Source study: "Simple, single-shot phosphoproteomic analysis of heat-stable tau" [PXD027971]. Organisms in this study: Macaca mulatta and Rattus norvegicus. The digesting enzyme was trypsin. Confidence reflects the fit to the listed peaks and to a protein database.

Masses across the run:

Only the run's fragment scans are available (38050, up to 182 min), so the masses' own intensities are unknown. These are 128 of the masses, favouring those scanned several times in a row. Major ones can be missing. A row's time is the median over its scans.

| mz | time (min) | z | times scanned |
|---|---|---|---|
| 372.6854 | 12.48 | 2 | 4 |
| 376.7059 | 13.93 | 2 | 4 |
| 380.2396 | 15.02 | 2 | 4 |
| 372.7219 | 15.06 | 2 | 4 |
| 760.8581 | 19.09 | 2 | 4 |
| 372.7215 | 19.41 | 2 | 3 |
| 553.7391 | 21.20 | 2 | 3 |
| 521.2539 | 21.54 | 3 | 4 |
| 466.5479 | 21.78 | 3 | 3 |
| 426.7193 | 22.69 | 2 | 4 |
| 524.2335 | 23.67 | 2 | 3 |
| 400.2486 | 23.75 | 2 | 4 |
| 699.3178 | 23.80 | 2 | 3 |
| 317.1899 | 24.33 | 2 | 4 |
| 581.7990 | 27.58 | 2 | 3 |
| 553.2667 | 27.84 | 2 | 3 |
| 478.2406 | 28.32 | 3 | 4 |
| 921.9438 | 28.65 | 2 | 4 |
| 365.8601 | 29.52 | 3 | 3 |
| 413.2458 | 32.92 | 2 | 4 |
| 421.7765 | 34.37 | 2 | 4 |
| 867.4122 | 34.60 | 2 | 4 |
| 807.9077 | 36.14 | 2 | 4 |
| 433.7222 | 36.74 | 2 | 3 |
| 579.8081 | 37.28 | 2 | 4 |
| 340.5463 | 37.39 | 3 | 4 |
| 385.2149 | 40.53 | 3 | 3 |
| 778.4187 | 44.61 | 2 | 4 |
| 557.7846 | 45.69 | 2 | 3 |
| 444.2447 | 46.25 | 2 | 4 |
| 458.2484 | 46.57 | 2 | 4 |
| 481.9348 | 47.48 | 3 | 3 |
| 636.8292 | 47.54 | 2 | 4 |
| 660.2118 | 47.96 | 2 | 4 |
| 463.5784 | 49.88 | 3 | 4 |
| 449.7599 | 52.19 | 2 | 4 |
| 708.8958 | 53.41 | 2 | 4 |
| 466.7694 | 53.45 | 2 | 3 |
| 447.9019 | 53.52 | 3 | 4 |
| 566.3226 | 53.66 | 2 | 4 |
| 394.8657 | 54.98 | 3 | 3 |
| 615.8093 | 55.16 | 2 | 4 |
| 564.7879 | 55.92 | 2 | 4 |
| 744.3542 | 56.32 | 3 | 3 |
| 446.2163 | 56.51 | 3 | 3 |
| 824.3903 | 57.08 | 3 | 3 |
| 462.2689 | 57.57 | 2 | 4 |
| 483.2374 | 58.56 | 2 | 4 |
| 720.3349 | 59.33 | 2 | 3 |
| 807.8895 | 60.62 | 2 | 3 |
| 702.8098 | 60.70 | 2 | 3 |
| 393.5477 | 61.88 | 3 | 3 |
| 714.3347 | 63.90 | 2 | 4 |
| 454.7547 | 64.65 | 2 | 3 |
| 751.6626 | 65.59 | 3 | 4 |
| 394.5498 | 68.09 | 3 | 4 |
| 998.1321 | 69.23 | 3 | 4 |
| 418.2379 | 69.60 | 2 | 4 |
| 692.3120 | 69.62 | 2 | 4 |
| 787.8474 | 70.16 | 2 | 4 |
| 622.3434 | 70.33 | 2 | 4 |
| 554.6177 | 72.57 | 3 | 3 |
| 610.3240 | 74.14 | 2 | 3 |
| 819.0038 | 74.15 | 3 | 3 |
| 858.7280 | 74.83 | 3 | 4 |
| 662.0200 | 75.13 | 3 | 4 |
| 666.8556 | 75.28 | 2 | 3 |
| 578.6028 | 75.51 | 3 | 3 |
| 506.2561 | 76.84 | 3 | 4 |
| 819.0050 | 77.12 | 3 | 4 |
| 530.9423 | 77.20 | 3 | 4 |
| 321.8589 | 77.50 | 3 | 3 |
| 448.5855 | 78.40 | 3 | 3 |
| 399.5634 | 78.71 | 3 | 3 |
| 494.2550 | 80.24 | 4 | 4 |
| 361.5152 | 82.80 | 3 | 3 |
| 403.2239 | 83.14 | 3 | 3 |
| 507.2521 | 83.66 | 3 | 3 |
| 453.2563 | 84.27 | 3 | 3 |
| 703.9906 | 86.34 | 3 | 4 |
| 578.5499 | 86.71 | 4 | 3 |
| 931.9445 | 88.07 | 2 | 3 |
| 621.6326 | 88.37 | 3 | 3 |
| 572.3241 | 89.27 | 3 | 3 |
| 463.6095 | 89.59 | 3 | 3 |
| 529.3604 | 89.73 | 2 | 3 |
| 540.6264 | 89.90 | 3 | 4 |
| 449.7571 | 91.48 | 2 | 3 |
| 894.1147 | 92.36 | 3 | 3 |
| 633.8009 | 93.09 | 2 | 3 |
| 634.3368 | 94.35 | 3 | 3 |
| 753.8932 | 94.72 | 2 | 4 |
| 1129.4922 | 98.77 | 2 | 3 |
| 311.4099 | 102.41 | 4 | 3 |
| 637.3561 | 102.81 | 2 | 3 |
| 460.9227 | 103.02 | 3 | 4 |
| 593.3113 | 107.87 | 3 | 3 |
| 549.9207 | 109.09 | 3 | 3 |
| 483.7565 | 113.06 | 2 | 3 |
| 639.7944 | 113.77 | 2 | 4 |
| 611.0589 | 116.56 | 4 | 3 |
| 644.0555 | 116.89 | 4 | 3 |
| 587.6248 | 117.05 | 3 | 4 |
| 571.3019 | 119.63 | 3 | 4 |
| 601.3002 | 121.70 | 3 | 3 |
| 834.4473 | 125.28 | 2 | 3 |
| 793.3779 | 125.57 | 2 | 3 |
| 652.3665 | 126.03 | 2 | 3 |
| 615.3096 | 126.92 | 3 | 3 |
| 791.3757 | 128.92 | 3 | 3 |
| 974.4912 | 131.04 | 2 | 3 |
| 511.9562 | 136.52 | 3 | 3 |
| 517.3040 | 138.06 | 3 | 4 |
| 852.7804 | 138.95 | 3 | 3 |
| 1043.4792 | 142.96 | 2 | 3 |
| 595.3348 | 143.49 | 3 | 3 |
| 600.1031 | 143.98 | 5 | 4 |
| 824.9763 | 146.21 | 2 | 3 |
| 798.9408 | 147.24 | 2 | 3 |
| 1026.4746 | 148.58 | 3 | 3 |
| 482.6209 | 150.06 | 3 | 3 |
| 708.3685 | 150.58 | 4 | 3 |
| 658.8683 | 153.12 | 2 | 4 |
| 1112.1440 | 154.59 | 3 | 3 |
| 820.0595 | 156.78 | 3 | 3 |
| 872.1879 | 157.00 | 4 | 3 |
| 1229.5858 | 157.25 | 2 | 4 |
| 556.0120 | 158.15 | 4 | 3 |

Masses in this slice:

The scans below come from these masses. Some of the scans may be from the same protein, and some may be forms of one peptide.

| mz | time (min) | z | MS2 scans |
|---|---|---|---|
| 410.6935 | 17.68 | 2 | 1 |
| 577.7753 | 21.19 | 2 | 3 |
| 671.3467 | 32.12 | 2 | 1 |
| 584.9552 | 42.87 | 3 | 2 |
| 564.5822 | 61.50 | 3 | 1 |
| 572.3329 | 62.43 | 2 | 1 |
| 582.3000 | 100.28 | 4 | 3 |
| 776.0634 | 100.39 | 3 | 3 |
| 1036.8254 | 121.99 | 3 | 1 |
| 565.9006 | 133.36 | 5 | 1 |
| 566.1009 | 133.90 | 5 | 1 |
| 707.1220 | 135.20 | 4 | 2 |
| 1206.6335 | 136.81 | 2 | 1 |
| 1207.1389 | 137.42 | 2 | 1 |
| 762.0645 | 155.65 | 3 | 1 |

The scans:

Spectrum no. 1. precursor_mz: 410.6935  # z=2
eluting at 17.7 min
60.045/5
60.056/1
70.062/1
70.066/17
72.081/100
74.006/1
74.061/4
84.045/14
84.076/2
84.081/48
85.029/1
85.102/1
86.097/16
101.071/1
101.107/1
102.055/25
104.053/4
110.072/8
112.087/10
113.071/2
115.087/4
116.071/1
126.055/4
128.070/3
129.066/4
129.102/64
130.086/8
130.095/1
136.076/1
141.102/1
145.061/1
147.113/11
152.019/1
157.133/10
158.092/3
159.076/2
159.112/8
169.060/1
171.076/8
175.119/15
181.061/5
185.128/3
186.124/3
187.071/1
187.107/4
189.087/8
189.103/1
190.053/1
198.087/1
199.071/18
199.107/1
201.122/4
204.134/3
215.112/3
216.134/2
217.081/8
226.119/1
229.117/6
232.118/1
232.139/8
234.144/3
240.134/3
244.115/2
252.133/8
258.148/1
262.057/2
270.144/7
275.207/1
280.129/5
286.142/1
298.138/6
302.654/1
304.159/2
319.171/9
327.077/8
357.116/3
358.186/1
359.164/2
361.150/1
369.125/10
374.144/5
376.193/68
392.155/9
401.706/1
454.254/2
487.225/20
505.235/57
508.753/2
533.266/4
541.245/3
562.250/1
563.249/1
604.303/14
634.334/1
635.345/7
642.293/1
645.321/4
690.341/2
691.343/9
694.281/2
Peptide: ESVEGSGR - high, 99%
Source protein: Sterile alpha motif domain containing 14 (SAMD14, F7GTU7)
Marked peaks:
72.081: imm. V
376.193: y4
505.235: y5
102.055: a1
487.225: y5-H2O
199.071: b2-H2O
175.119: y1
84.045: imm. E-H2O
604.303: y6
112.087: imm. R-NH3
319.171: y3
691.343: y7
232.139: y2
189.087: a2
217.081: b2
159.112: internal-SV-CO
229.117: internal-VE
298.138: b3-H2O
60.045: imm. S
201.122: internal-VE-CO
187.107: internal-SV
215.112: y2-NH3
158.092: y1-NH3
159.076: internal-EG-CO
359.164: y4-NH3
244.115: y5-H2O^2+
187.071: internal-EG
358.186: y4-H2O
145.061: internal-GS
169.060: internal-EG-H2O
302.654: y6^2+

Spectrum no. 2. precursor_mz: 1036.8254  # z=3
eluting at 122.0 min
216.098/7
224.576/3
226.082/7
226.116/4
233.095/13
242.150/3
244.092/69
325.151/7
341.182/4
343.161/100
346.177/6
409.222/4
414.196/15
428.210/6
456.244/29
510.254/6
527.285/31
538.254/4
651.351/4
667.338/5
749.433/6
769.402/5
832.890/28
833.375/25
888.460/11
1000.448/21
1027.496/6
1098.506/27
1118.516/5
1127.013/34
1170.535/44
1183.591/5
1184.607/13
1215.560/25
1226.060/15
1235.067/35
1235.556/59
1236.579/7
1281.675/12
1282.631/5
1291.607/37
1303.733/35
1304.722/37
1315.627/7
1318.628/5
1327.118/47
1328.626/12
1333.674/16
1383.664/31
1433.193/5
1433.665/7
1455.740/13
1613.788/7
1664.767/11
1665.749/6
Peptide: NEVIAIESGPVGYDSEDELEESRGTLGSR - fairly high, 90%
Source protein: CRACD like (CRACDL, A0A1D5Q703)
Marked peaks:
343.161: b3
244.092: b2
1327.118: y25^2+
1170.535: y22^2+
1291.607: y24^2+
1235.067: y23^2+
1127.013: y21^2+
527.285: b5
1383.664: y26^2+
456.244: b4
832.890: y15^2+
1098.506: y20^2+
1000.448: y18^2+
1333.674: y12
1226.060: y23-H2O^2+
1664.767: y15
216.098: a2
226.082: b2-H2O
325.151: b3-H2O
510.254: b5-NH3
1118.516: y21-NH3^2+
769.402: b7
1433.193: y27^2+
667.338: y12^2+
341.182: internal-SGPV

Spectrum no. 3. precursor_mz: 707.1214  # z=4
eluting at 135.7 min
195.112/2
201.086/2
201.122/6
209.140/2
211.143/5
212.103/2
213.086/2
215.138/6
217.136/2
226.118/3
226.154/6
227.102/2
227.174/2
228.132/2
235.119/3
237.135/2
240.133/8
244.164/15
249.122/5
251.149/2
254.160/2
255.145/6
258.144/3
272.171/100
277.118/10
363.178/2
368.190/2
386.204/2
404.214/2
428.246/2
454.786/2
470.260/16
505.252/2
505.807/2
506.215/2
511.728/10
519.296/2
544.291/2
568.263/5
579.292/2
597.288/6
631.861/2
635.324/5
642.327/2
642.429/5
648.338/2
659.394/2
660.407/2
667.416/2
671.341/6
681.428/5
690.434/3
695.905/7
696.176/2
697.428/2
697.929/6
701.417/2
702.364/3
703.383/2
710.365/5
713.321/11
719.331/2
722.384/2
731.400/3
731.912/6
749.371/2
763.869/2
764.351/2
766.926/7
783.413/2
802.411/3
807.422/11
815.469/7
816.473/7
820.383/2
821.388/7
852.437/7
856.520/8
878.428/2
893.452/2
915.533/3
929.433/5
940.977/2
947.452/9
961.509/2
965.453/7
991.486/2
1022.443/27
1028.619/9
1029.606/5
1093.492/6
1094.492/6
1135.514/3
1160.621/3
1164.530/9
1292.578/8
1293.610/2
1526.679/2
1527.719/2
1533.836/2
Peptide: KPLLQSFTLPHQAAPPDTGPGERDPR - high, 99%
Source protein: CRACD like (CRACDL, A0A1D5Q703)
Marked peaks:
272.171: y2
947.452: y18-NH3^2+
1028.619: b9
240.133: internal-AAP
695.905: b12^2+
815.469: b15^2+
766.926: b14^2+
226.154: b2
671.341: y19^3+
255.145: y2-NH3
915.533: b8
731.400: b13^2+
631.861: b11^2+
749.371: y21^3+
1293.610: y12
667.416: b6
363.178: internal-PHQ
212.103: internal-GPG
368.190: internal-QAAP
505.807: b9-H2O^2+
648.338: b18^3+
505.252: internal-PHQAA
254.160: y2-H2O

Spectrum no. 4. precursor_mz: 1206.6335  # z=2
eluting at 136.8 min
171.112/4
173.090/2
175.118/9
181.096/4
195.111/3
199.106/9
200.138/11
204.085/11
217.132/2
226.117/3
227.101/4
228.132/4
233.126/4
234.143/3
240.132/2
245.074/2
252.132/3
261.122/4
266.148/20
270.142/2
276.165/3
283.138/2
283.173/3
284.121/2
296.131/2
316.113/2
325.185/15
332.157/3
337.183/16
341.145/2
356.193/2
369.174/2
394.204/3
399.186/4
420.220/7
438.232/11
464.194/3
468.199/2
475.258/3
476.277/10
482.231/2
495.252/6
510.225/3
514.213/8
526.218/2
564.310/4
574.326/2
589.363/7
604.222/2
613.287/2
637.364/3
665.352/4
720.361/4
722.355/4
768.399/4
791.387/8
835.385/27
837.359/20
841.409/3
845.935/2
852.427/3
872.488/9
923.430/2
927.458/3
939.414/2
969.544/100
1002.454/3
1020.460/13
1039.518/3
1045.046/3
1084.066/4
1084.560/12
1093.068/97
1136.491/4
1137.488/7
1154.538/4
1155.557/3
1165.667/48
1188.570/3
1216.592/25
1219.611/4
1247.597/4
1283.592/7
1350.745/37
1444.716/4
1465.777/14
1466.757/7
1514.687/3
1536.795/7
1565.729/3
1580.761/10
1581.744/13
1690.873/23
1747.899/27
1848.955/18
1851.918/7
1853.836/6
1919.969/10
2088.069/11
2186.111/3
Peptide: NLPPAATGPGADGQPVPPWITVTR - high, 99%
Source protein: CRACD like (CRACDL, A0A1D5Q703)
Marked peaks:
969.544: y8
1093.068: y22^2+
1165.667: y10
1350.745: y12
1747.899: y17
1690.873: y16
266.148: internal-PPA
1848.955: y18
337.183: internal-PPAA
325.185: b3
1465.777: y13
1084.560: y22-NH3^2+
2088.069: y21
438.232: internal-PPAAT
200.138: a2
1919.969: y19
476.277: y4
872.488: y7
175.118: y1
1536.795: y14
589.363: y5
495.252: internal-PPAATG
228.132: b2
1247.597: b14
564.310: b6
1084.066: y22-H2O^2+
665.352: b7
475.258: b5-H2O
276.165: y2
637.364: a7
195.111: internal-PP
226.117: internal-QP
526.218: internal-PGADGQ
845.935: y16^2+
173.090: internal-AT
341.145: internal-PGAD
283.138: internal-GQP
240.132: internal-PAA

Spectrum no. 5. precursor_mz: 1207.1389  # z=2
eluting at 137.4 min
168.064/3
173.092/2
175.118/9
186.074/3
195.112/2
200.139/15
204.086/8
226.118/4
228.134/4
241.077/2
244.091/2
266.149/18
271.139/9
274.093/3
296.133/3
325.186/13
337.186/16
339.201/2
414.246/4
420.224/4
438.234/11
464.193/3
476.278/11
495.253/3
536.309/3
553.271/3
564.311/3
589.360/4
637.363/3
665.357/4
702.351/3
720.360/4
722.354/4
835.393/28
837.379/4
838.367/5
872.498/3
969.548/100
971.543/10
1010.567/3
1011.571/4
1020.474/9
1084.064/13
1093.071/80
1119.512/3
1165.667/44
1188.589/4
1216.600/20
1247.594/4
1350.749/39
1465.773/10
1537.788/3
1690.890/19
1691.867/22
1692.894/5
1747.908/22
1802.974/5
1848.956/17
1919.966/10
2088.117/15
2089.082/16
Peptide: NLPPAATGPGADGQPVPPWITVTR via the M+1 peak - high, 99%
Source protein: CRACD like (CRACDL, A0A1D5Q703)
Marked peaks:
969.548: y8
1093.071: y22^2+
1165.667: y10
1350.749: y12
1747.908: y17
1690.890: y16
266.149: internal-PPA
1848.956: y18
337.186: internal-PPAA
200.139: a2
325.186: b3
1084.064: y22-H2O^2+
476.278: y4
438.234: internal-PPAAT
1919.966: y19
1465.773: y13
175.118: y1
228.134: b2
226.118: internal-QP
665.357: b7
1247.594: b14
589.360: y5
495.253: internal-PPAATG
564.311: b6
637.363: a7
872.498: y7
195.112: internal-PP
244.091: internal-GAD
173.092: internal-AT

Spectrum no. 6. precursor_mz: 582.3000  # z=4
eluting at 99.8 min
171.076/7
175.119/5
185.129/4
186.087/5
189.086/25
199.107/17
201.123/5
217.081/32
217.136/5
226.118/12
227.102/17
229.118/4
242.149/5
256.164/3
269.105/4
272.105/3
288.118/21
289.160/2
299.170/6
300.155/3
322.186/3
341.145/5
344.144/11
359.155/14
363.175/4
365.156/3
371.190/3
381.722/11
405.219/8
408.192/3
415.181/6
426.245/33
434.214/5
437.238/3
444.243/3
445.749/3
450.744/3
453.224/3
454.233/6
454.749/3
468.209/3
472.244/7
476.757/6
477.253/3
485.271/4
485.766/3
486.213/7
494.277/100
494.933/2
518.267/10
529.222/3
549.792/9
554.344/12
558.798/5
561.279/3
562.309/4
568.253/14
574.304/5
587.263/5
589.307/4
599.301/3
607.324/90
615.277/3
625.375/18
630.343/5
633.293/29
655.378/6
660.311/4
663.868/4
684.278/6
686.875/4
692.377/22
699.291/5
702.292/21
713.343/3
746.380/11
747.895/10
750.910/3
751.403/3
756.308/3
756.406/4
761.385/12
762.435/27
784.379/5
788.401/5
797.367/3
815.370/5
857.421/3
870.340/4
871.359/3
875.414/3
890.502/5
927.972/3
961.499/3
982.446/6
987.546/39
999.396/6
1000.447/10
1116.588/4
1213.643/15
Peptide: SEAALDDLQGLPEPQHAKPGPR - high, 99%
Source protein: CRACD like (CRACDL, A0A1D5Q703)
Marked peaks:
494.277: y9^2+
607.324: y11^2+
987.546: y9
426.245: y4
217.081: b2
762.435: y7
189.086: a2
692.377: y13^2+
702.292: b7
288.118: b3
625.375: y6
227.102: internal-PE
199.107: internal-PE-CO
1213.643: y11
359.155: b4
554.344: y5
226.118: internal-PQ
381.722: y7^2+
344.144: internal-LDD
747.895: y14-NH3^2+
1000.447: b10
549.792: y10-H2O^2+
405.219: y11^3+
472.244: b5
684.278: b7-H2O
415.181: internal-ALDD
454.233: b5-H2O
299.170: internal-LQG
982.446: b10-H2O
890.502: y8
242.149: internal-LQ
201.123: internal-LD-CO
186.087: internal-QG
434.214: internal-PQHA
175.119: y1
815.370: b8
558.798: y10^2+
341.145: b4-H2O
587.263: b6
756.406: y14^2+
562.309: internal-PQHAK
363.175: internal-PQH
663.868: y12^2+
229.118: internal-LD
185.129: internal-AL
660.311: internal-PEPQHA
1116.588: y10
437.238: y8-NH3^2+
371.190: internal-AALD
444.243: a5
485.766: y9-NH3^2+
927.972: y17^2+
797.367: b8-H2O
256.164: internal-AAL
300.155: internal-ALD
445.749: y8^2+

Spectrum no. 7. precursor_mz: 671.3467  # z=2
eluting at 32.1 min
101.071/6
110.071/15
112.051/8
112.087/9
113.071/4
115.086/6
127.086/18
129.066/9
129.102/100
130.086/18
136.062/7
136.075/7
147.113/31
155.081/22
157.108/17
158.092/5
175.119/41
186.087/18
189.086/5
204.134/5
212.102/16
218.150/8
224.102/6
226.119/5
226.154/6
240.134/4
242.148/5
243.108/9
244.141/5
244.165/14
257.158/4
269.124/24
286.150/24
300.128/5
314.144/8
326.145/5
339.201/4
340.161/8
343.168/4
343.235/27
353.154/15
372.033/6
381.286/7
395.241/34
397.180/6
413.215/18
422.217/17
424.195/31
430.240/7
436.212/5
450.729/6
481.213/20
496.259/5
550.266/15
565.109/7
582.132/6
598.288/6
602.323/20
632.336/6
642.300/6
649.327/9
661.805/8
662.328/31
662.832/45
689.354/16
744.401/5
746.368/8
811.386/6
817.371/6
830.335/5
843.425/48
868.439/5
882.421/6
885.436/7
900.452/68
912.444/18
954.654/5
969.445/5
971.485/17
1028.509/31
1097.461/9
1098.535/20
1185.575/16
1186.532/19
Peptide: RSPQEAAATPGTR - high, 99%
Source protein: CRACD like (CRACDL, A0A1D5Q703)
Marked peaks:
662.832: prec-NH3^2+
175.119: y1
602.323: y6
1098.535: y11
413.215: y4-NH3
912.444: b9
157.108: y1-H2O
1185.575: y12
112.087: imm. R-NH3
430.240: y4
598.288: b5
101.071: imm. Q
744.401: y8
158.092: y1-NH3
496.259: b10-H2O^2+
244.141: b2

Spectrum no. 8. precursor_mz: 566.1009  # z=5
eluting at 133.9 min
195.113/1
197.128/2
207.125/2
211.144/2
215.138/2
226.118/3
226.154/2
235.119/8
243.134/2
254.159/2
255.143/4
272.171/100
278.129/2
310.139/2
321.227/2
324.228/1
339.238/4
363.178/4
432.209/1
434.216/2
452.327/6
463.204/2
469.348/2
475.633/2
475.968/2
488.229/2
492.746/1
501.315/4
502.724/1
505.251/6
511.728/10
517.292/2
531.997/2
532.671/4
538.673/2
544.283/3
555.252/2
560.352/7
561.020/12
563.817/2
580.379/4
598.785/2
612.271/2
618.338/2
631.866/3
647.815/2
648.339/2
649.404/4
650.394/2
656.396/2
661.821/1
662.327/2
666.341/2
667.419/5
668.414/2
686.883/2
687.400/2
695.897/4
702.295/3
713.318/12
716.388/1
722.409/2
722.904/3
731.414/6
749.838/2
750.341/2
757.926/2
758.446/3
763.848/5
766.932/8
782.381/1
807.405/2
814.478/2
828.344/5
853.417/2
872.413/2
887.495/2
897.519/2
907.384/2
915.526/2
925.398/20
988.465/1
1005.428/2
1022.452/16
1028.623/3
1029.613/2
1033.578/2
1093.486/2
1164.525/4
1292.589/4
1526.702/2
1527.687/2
Peptide: KPLLQSFTLPHQAAPPDTGPGERDPR via the M+1 peak - high, 99%
Source protein: CRACD like (CRACDL, A0A1D5Q703)
Marked peaks:
272.171: y2
235.119: internal-PH
766.932: b14^2+
731.414: b13^2+
452.327: b4
505.251: internal-PHQAA
667.419: b6
363.178: internal-PHQ
695.897: b12^2+
255.143: y2-NH3
339.238: b3
580.379: b5
649.404: b6-H2O
1028.623: b9
631.866: b11^2+
722.904: b13-NH3^2+
598.785: y11^2+
211.144: internal-PL
434.216: internal-PHQA
321.227: b3-H2O
555.252: internal-PGERD
814.478: b7
254.159: y2-H2O
310.139: internal-PPD
226.154: b2
897.519: b8-H2O
648.339: b18^3+
215.138: internal-TL
650.394: b6-NH3
686.883: b12-H2O^2+
915.526: b8
207.125: internal-PH-CO
722.409: b13-H2O^2+
197.128: internal-TL-H2O
757.926: b14-H2O^2+
492.746: y9^2+
195.113: internal-PP
782.381: y15^2+
324.228: internal-PLL

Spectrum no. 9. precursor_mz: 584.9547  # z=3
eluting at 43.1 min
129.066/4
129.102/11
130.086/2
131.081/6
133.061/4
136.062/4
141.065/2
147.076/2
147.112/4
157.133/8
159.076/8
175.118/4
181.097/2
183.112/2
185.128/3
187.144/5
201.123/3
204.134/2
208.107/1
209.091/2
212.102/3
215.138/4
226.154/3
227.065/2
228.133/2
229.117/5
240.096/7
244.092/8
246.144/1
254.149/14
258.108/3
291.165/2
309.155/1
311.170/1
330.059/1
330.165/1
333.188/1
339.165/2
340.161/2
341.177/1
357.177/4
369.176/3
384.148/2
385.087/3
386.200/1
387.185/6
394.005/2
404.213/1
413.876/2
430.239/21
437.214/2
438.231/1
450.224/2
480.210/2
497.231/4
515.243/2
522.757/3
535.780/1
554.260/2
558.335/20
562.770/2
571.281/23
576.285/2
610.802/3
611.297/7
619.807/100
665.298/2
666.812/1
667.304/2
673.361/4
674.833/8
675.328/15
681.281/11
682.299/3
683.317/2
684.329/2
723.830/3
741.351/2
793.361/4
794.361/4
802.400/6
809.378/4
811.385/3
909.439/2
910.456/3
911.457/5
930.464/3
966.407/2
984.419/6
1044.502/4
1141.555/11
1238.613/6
Peptide: GTLDQPPNQEDKPGTR - high, 99%
Source protein: CRACD like (CRACDL, A0A1D5Q703)
Marked peaks:
619.807: y11^2+
571.281: y10^2+
430.239: y4
558.335: y5
675.328: y12-NH3^2+
254.149: b3-H2O
1141.555: y10
681.281: internal-PPNQED
159.076: b2
674.833: y12-H2O^2+
244.092: internal-DQ
611.297: y11-NH3^2+
240.096: internal-QE-H2O
802.400: y7
131.081: a2
387.185: b4
1238.613: y11
187.144: internal-TL-CO
229.117: internal-LD
175.118: y1
1044.502: y9
673.361: y6
357.177: internal-LDQ
497.231: b5-H2O
215.138: internal-TL
212.102: internal-PN
522.757: y9^2+
930.464: y8
226.154: internal-KP
369.176: b4-H2O
610.802: y11-H2O^2+
201.123: internal-LD-CO
258.108: internal-QE
741.351: y13^2+
562.770: y10-NH3^2+
437.214: internal-QPPN
141.065: b2-H2O
515.243: b5
340.161: internal-PNQ
330.165: internal-TLD
333.188: y3
309.155: internal-PPN

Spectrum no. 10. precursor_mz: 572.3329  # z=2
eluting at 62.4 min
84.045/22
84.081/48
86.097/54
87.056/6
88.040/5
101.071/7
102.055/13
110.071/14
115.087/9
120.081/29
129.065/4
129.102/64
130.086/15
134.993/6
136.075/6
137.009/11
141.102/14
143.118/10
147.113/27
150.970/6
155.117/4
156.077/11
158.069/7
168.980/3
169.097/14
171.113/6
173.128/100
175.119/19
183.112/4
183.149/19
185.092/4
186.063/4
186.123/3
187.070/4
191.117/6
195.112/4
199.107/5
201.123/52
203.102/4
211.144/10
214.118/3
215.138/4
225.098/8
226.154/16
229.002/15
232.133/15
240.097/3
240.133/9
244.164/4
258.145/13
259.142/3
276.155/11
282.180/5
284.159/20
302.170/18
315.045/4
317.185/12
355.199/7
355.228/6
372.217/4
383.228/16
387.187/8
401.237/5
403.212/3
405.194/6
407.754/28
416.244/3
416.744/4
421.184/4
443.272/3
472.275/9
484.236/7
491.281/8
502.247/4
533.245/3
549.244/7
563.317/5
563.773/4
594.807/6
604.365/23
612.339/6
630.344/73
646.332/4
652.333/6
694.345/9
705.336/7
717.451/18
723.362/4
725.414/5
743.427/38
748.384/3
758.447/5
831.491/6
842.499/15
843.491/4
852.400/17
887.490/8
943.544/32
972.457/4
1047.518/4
Peptide: SLTVLPKEEK - high, 99%
Source protein: CRACD like (CRACDL, A0A1D5Q703)
Marked peaks:
173.128: a2
630.344: y5
129.102: y1-H2O
86.097: imm. L/I
201.123: b2
84.081: imm. K-NH3
743.427: y6
943.544: y8
147.113: y1
84.045: imm. E-H2O
284.159: b3-H2O
183.149: internal-LP-CO
302.170: b3
383.228: b4-H2O
226.154: internal-PK
130.086: y1-NH3
842.499: y7
102.055: imm. E
258.145: y2-H2O
276.155: y2
211.144: internal-LP
472.275: y8^2+
387.187: y3-H2O
484.236: internal-PKEE
355.199: internal-PKE
405.194: y3
612.339: y5-H2O
401.237: b4
725.414: y6-H2O
215.138: internal-LT
183.112: b2-H2O
372.217: y6^2+

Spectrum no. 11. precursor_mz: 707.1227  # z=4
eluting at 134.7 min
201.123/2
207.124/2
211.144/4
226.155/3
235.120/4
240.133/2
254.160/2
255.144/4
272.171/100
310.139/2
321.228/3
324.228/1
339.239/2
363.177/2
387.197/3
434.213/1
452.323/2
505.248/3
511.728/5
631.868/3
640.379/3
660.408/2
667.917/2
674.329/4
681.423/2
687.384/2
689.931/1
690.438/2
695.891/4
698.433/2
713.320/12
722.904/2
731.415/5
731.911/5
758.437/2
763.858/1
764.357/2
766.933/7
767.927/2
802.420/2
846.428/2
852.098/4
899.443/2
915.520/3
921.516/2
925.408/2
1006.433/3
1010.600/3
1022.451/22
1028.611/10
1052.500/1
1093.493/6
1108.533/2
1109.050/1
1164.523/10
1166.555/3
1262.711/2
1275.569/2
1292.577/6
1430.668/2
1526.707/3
Same precursor as scan 3. The peaks in common include scan 3's b2, b8, b9, b11^2+, b12^2+, b13^2+, b14^2+ and y2.
Peptide: KPLLQSFTLPHQAAPPDTGPGERDPR - fairly high, 90%
Source protein: CRACD like (CRACDL, A0A1D5Q703)
Marked peaks:
272.171: y2
1028.611: b9
766.933: b14^2+
731.911: b13^2+ M+1
731.415: b13^2+
255.144: y2-NH3
695.891: b12^2+
674.329: y13-NH3^2+
852.098: b24^3+
235.120: internal-PH
211.144: internal-PL
505.248: internal-PHQAA
631.868: b11^2+
226.155: b2
321.228: b3-H2O
387.197: y3
915.520: b8
1010.600: b9-H2O
363.177: internal-PHQ
339.239: b3
207.124: internal-PH-CO
240.133: internal-AAP
310.139: internal-PPD
254.160: y2-H2O
452.323: b4
899.443: y17^2+
1262.711: b11
687.384: b12-NH3^2+
722.904: b13-NH3^2+
434.213: internal-PHQA
324.228: internal-PLL

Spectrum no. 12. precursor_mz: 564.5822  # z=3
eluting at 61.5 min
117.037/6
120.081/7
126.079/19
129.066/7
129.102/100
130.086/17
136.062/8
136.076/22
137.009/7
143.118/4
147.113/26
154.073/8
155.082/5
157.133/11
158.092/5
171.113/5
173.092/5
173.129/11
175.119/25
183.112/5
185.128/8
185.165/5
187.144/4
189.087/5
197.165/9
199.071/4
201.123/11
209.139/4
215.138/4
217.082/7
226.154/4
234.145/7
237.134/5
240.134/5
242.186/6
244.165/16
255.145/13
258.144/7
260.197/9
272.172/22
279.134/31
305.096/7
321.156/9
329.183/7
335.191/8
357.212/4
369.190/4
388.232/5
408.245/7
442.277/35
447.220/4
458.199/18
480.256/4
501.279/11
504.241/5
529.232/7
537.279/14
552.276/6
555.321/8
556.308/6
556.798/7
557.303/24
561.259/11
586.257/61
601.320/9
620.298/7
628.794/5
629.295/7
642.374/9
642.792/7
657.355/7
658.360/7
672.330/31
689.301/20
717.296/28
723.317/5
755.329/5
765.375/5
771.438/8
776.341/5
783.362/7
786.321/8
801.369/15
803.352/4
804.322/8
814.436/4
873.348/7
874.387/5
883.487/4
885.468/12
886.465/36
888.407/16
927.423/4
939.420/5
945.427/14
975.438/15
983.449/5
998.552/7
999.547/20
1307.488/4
Peptide: RGEDAGMSSEDDGLPR - high, 99%
Source protein: CRACD like (CRACDL, A0A1D5Q703)
Marked peaks:
586.257: b6
442.277: y4
672.330: y6
717.296: b7
175.119: y1
557.303: y5
272.172: y2
689.301: a7
458.199: b4
888.407: y8
801.369: y7
975.438: y9
255.145: y2-NH3
786.321: b8-H2O
804.322: b8
783.362: y7-H2O
529.232: b5
873.348: b9-H2O
158.092: y1-NH3
1307.488: b13

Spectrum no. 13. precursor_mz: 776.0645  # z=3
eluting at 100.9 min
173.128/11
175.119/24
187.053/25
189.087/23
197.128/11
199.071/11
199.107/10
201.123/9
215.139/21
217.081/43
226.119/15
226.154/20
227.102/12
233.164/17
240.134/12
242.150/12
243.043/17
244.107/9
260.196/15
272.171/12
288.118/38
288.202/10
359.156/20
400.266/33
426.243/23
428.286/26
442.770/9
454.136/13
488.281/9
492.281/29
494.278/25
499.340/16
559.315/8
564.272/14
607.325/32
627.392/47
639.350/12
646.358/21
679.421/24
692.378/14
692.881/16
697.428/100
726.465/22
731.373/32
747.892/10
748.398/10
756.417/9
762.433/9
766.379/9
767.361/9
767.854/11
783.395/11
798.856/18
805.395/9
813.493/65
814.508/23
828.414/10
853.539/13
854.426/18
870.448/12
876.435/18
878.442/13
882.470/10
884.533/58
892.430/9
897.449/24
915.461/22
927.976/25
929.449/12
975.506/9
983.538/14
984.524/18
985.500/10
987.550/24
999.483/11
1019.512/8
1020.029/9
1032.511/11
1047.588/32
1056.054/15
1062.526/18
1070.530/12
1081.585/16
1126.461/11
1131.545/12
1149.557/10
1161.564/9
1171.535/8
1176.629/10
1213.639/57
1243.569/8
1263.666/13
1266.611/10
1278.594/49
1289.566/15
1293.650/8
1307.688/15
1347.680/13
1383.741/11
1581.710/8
Same neutral mass as scan 6, at another charge. The peaks in common include scan 6's y7, y9, y9^2+, y11, y11^2+, y13^2+, y14^2+ and y17^2+.
Peptide: SEAALDDLQGLPEPQHAKPGPR - high, 99%
Source protein: CRACD like (CRACDL, A0A1D5Q703)
Marked peaks:
1213.639: y11
217.081: b2
288.118: b3
607.325: y11^2+
494.278: y9^2+
927.976: y17^2+
175.119: y1
987.550: y9
426.243: y4
189.087: a2
359.156: b4
984.524: y18^2+
692.881: y13^2+ M+1
692.378: y13^2+
272.171: y2
870.448: y16^2+
1383.741: y13
199.071: b2-H2O
999.483: b19^2+
748.398: y14-NH3^2+ M+1
747.892: y14-NH3^2+
762.433: y7
1020.029: y19^2+
975.506: y18-H2O^2+
756.417: y14^2+
1019.512: b20-NH3^2+

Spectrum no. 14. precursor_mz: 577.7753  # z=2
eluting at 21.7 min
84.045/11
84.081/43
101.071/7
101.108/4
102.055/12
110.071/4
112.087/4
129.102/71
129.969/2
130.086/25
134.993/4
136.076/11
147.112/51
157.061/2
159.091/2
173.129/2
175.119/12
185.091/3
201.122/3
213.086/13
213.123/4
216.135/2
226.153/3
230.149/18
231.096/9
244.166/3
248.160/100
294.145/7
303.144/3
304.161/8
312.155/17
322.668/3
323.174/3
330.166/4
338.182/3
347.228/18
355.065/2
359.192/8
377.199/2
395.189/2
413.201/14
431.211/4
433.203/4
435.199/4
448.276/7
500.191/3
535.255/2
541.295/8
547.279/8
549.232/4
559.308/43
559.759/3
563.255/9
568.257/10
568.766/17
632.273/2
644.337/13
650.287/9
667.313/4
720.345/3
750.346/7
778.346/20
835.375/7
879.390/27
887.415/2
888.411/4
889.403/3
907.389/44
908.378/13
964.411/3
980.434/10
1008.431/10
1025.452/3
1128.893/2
Peptide: YRDGASQETK - high, 99%
Source protein: CRACD like (CRACDL, A0A1D5Q703)
Marked peaks:
248.160: y2
129.102: y1-H2O
147.112: y1
907.389: b8
84.081: imm. K-NH3
879.390: a8
130.086: y1-NH3
778.346: b7
230.149: y2-H2O
568.766: prec-H2O^2+
213.086: internal-ET-H2O
102.055: imm. E
136.076: imm. Y
84.045: imm. E-H2O
1008.431: b9
980.434: a9
231.096: internal-ET
650.287: b6
563.255: b5
359.192: y3-H2O
750.346: a7
101.071: imm. Q
835.375: y8
112.087: imm. R-NH3
101.108: imm. K
435.199: b3
303.144: b2-NH3
720.345: y7
632.273: b6-H2O
377.199: y3

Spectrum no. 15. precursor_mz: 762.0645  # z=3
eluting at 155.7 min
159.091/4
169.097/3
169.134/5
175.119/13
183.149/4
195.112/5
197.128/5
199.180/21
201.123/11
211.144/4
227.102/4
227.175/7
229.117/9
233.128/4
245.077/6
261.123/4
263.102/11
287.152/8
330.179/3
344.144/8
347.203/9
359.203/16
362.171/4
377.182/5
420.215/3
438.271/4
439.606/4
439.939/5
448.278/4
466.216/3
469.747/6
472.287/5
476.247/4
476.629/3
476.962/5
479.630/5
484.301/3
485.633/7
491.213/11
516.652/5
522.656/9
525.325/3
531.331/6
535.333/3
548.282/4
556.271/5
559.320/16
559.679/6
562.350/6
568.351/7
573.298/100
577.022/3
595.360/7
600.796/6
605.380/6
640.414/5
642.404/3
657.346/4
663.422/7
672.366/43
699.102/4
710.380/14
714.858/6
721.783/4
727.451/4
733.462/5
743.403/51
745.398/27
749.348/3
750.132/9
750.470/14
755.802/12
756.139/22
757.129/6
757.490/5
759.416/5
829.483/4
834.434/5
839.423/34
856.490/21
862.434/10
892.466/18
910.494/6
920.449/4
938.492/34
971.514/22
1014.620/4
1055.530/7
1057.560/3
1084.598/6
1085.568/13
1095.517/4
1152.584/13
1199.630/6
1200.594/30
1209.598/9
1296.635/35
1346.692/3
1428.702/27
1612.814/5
Peptide: LREPVDEVFDLDLAVPETAR - high, 99%
Source protein: Sterile alpha motif domain containing 14 (SAMD14, F7GTU7)
Marked peaks:
573.298: y5
743.403: y7
672.366: y6
1296.635: b11-NH3
938.492: b8
839.423: b7
1200.594: b10
1428.702: b12
971.514: y9
856.490: y8
710.380: b6
175.119: y1
1085.568: b9
201.123: internal-EV-CO
491.213: internal-DEVF
263.102: internal-FD
229.117: internal-EV
347.203: y3
344.144: internal-VDE
287.152: y5^2+
595.360: b5
1055.530: b19^2+
1084.598: y10
910.494: a8
600.796: b10^2+
469.747: b8^2+
245.077: internal-DE
1199.630: y11
714.858: b12^2+
169.134: internal-PV-CO
556.271: y5-NH3
197.128: internal-PV
1612.814: b14
476.247: y4
362.171: internal-VFD
227.102: internal-EP
657.346: b11^2+
1346.692: y12
420.215: b7^2+
1057.560: a9
330.179: y3-NH3

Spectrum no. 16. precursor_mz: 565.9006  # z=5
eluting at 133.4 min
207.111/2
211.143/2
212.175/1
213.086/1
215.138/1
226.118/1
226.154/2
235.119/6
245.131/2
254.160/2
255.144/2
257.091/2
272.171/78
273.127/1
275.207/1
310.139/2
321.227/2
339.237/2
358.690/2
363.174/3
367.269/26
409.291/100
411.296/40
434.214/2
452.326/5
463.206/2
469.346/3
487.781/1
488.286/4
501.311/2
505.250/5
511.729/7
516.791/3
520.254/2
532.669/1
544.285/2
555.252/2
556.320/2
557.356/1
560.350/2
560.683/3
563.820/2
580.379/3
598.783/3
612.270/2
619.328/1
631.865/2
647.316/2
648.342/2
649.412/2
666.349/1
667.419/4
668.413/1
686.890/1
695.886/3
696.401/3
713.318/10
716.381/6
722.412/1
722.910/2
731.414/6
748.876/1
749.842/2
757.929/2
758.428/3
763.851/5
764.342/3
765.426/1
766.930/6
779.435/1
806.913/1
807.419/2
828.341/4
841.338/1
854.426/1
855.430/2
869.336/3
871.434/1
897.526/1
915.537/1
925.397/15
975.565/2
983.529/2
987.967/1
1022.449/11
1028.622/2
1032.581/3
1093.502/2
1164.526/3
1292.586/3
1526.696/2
The same neutral mass as scan 11, in a different charge state. The peaks in common include scan 11's b4, b8, b9, b11^2+, b12^2+, b13^2+, b14^2+ and y2.
Peptide: KPLLQSFTLPHQAAPPDTGPGERDPR - high, 99%
Source protein: CRACD like (CRACDL, A0A1D5Q703)
Marked peaks:
272.171: y2
766.930: b14^2+
731.414: b13^2+
452.326: b4
505.250: internal-PHQAA
667.419: b6
695.886: b12^2+
758.428: b14-NH3^2+
363.174: internal-PHQ
598.783: y11^2+
580.379: b5
1028.622: b9
649.412: b6-H2O
310.139: internal-PPD
339.237: b3
226.154: b2
631.865: b11^2+
254.160: y2-H2O
255.144: y2-NH3
321.227: b3-H2O
722.910: b13-NH3^2+
648.342: b18^3+
647.316: y12^2+
555.252: internal-PGERD
434.214: internal-PHQA
757.929: b14-H2O^2+
686.890: b12-H2O^2+
722.412: b13-H2O^2+
897.526: b8-H2O
915.537: b8

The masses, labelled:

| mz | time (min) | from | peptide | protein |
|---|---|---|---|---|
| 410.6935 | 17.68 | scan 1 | ESVEGSGR | SAMD14 |
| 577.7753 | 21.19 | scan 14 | YRDGASQETK | CRACDL |
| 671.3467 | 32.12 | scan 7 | RSPQEAAATPGTR | CRACDL |
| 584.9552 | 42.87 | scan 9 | GTLDQPPNQEDKPGTR | CRACDL |
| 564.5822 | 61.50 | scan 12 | RGEDAGMSSEDDGLPR | CRACDL |
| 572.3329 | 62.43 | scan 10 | SLTVLPKEEK | CRACDL |
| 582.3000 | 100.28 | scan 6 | SEAALDDLQGLPEPQHAKPGPR | CRACDL |
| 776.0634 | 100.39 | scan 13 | SEAALDDLQGLPEPQHAKPGPR | CRACDL |
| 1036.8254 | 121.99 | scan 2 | NEVIAIESGPVGYDSEDELEESRGTLGSR | CRACDL |
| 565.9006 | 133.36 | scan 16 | KPLLQSFTLPHQAAPPDTGPGERDPR | CRACDL |
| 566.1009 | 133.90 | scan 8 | KPLLQSFTLPHQAAPPDTGPGERDPR via the M+1 peak | CRACDL |
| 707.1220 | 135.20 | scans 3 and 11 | KPLLQSFTLPHQAAPPDTGPGERDPR | CRACDL |
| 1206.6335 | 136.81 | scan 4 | NLPPAATGPGADGQPVPPWITVTR | CRACDL |
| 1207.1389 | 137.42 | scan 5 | NLPPAATGPGADGQPVPPWITVTR via the M+1 peak | CRACDL |
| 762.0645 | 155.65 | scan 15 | LREPVDEVFDLDLAVPETAR | SAMD14 |

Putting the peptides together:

- Scans 1 and 15: 2 peptides of Sterile alpha motif domain containing 14 (SAMD14, F7GTU7). These scans cover residues 6-25 and 222-229 of its 444 residues.
- Scans 2, 3, 4, 5, 6, 7, 8, 9, 10, 11, 12, 13, 14 and 16: 9 peptides of CRACD like (CRACDL, A0A1D5Q703). These scans cover residues 89-117, 175-190, 708-729, 751-763, 794-803, 817-826, 864-889, 907-930 and 935-950 of its 1055 residues.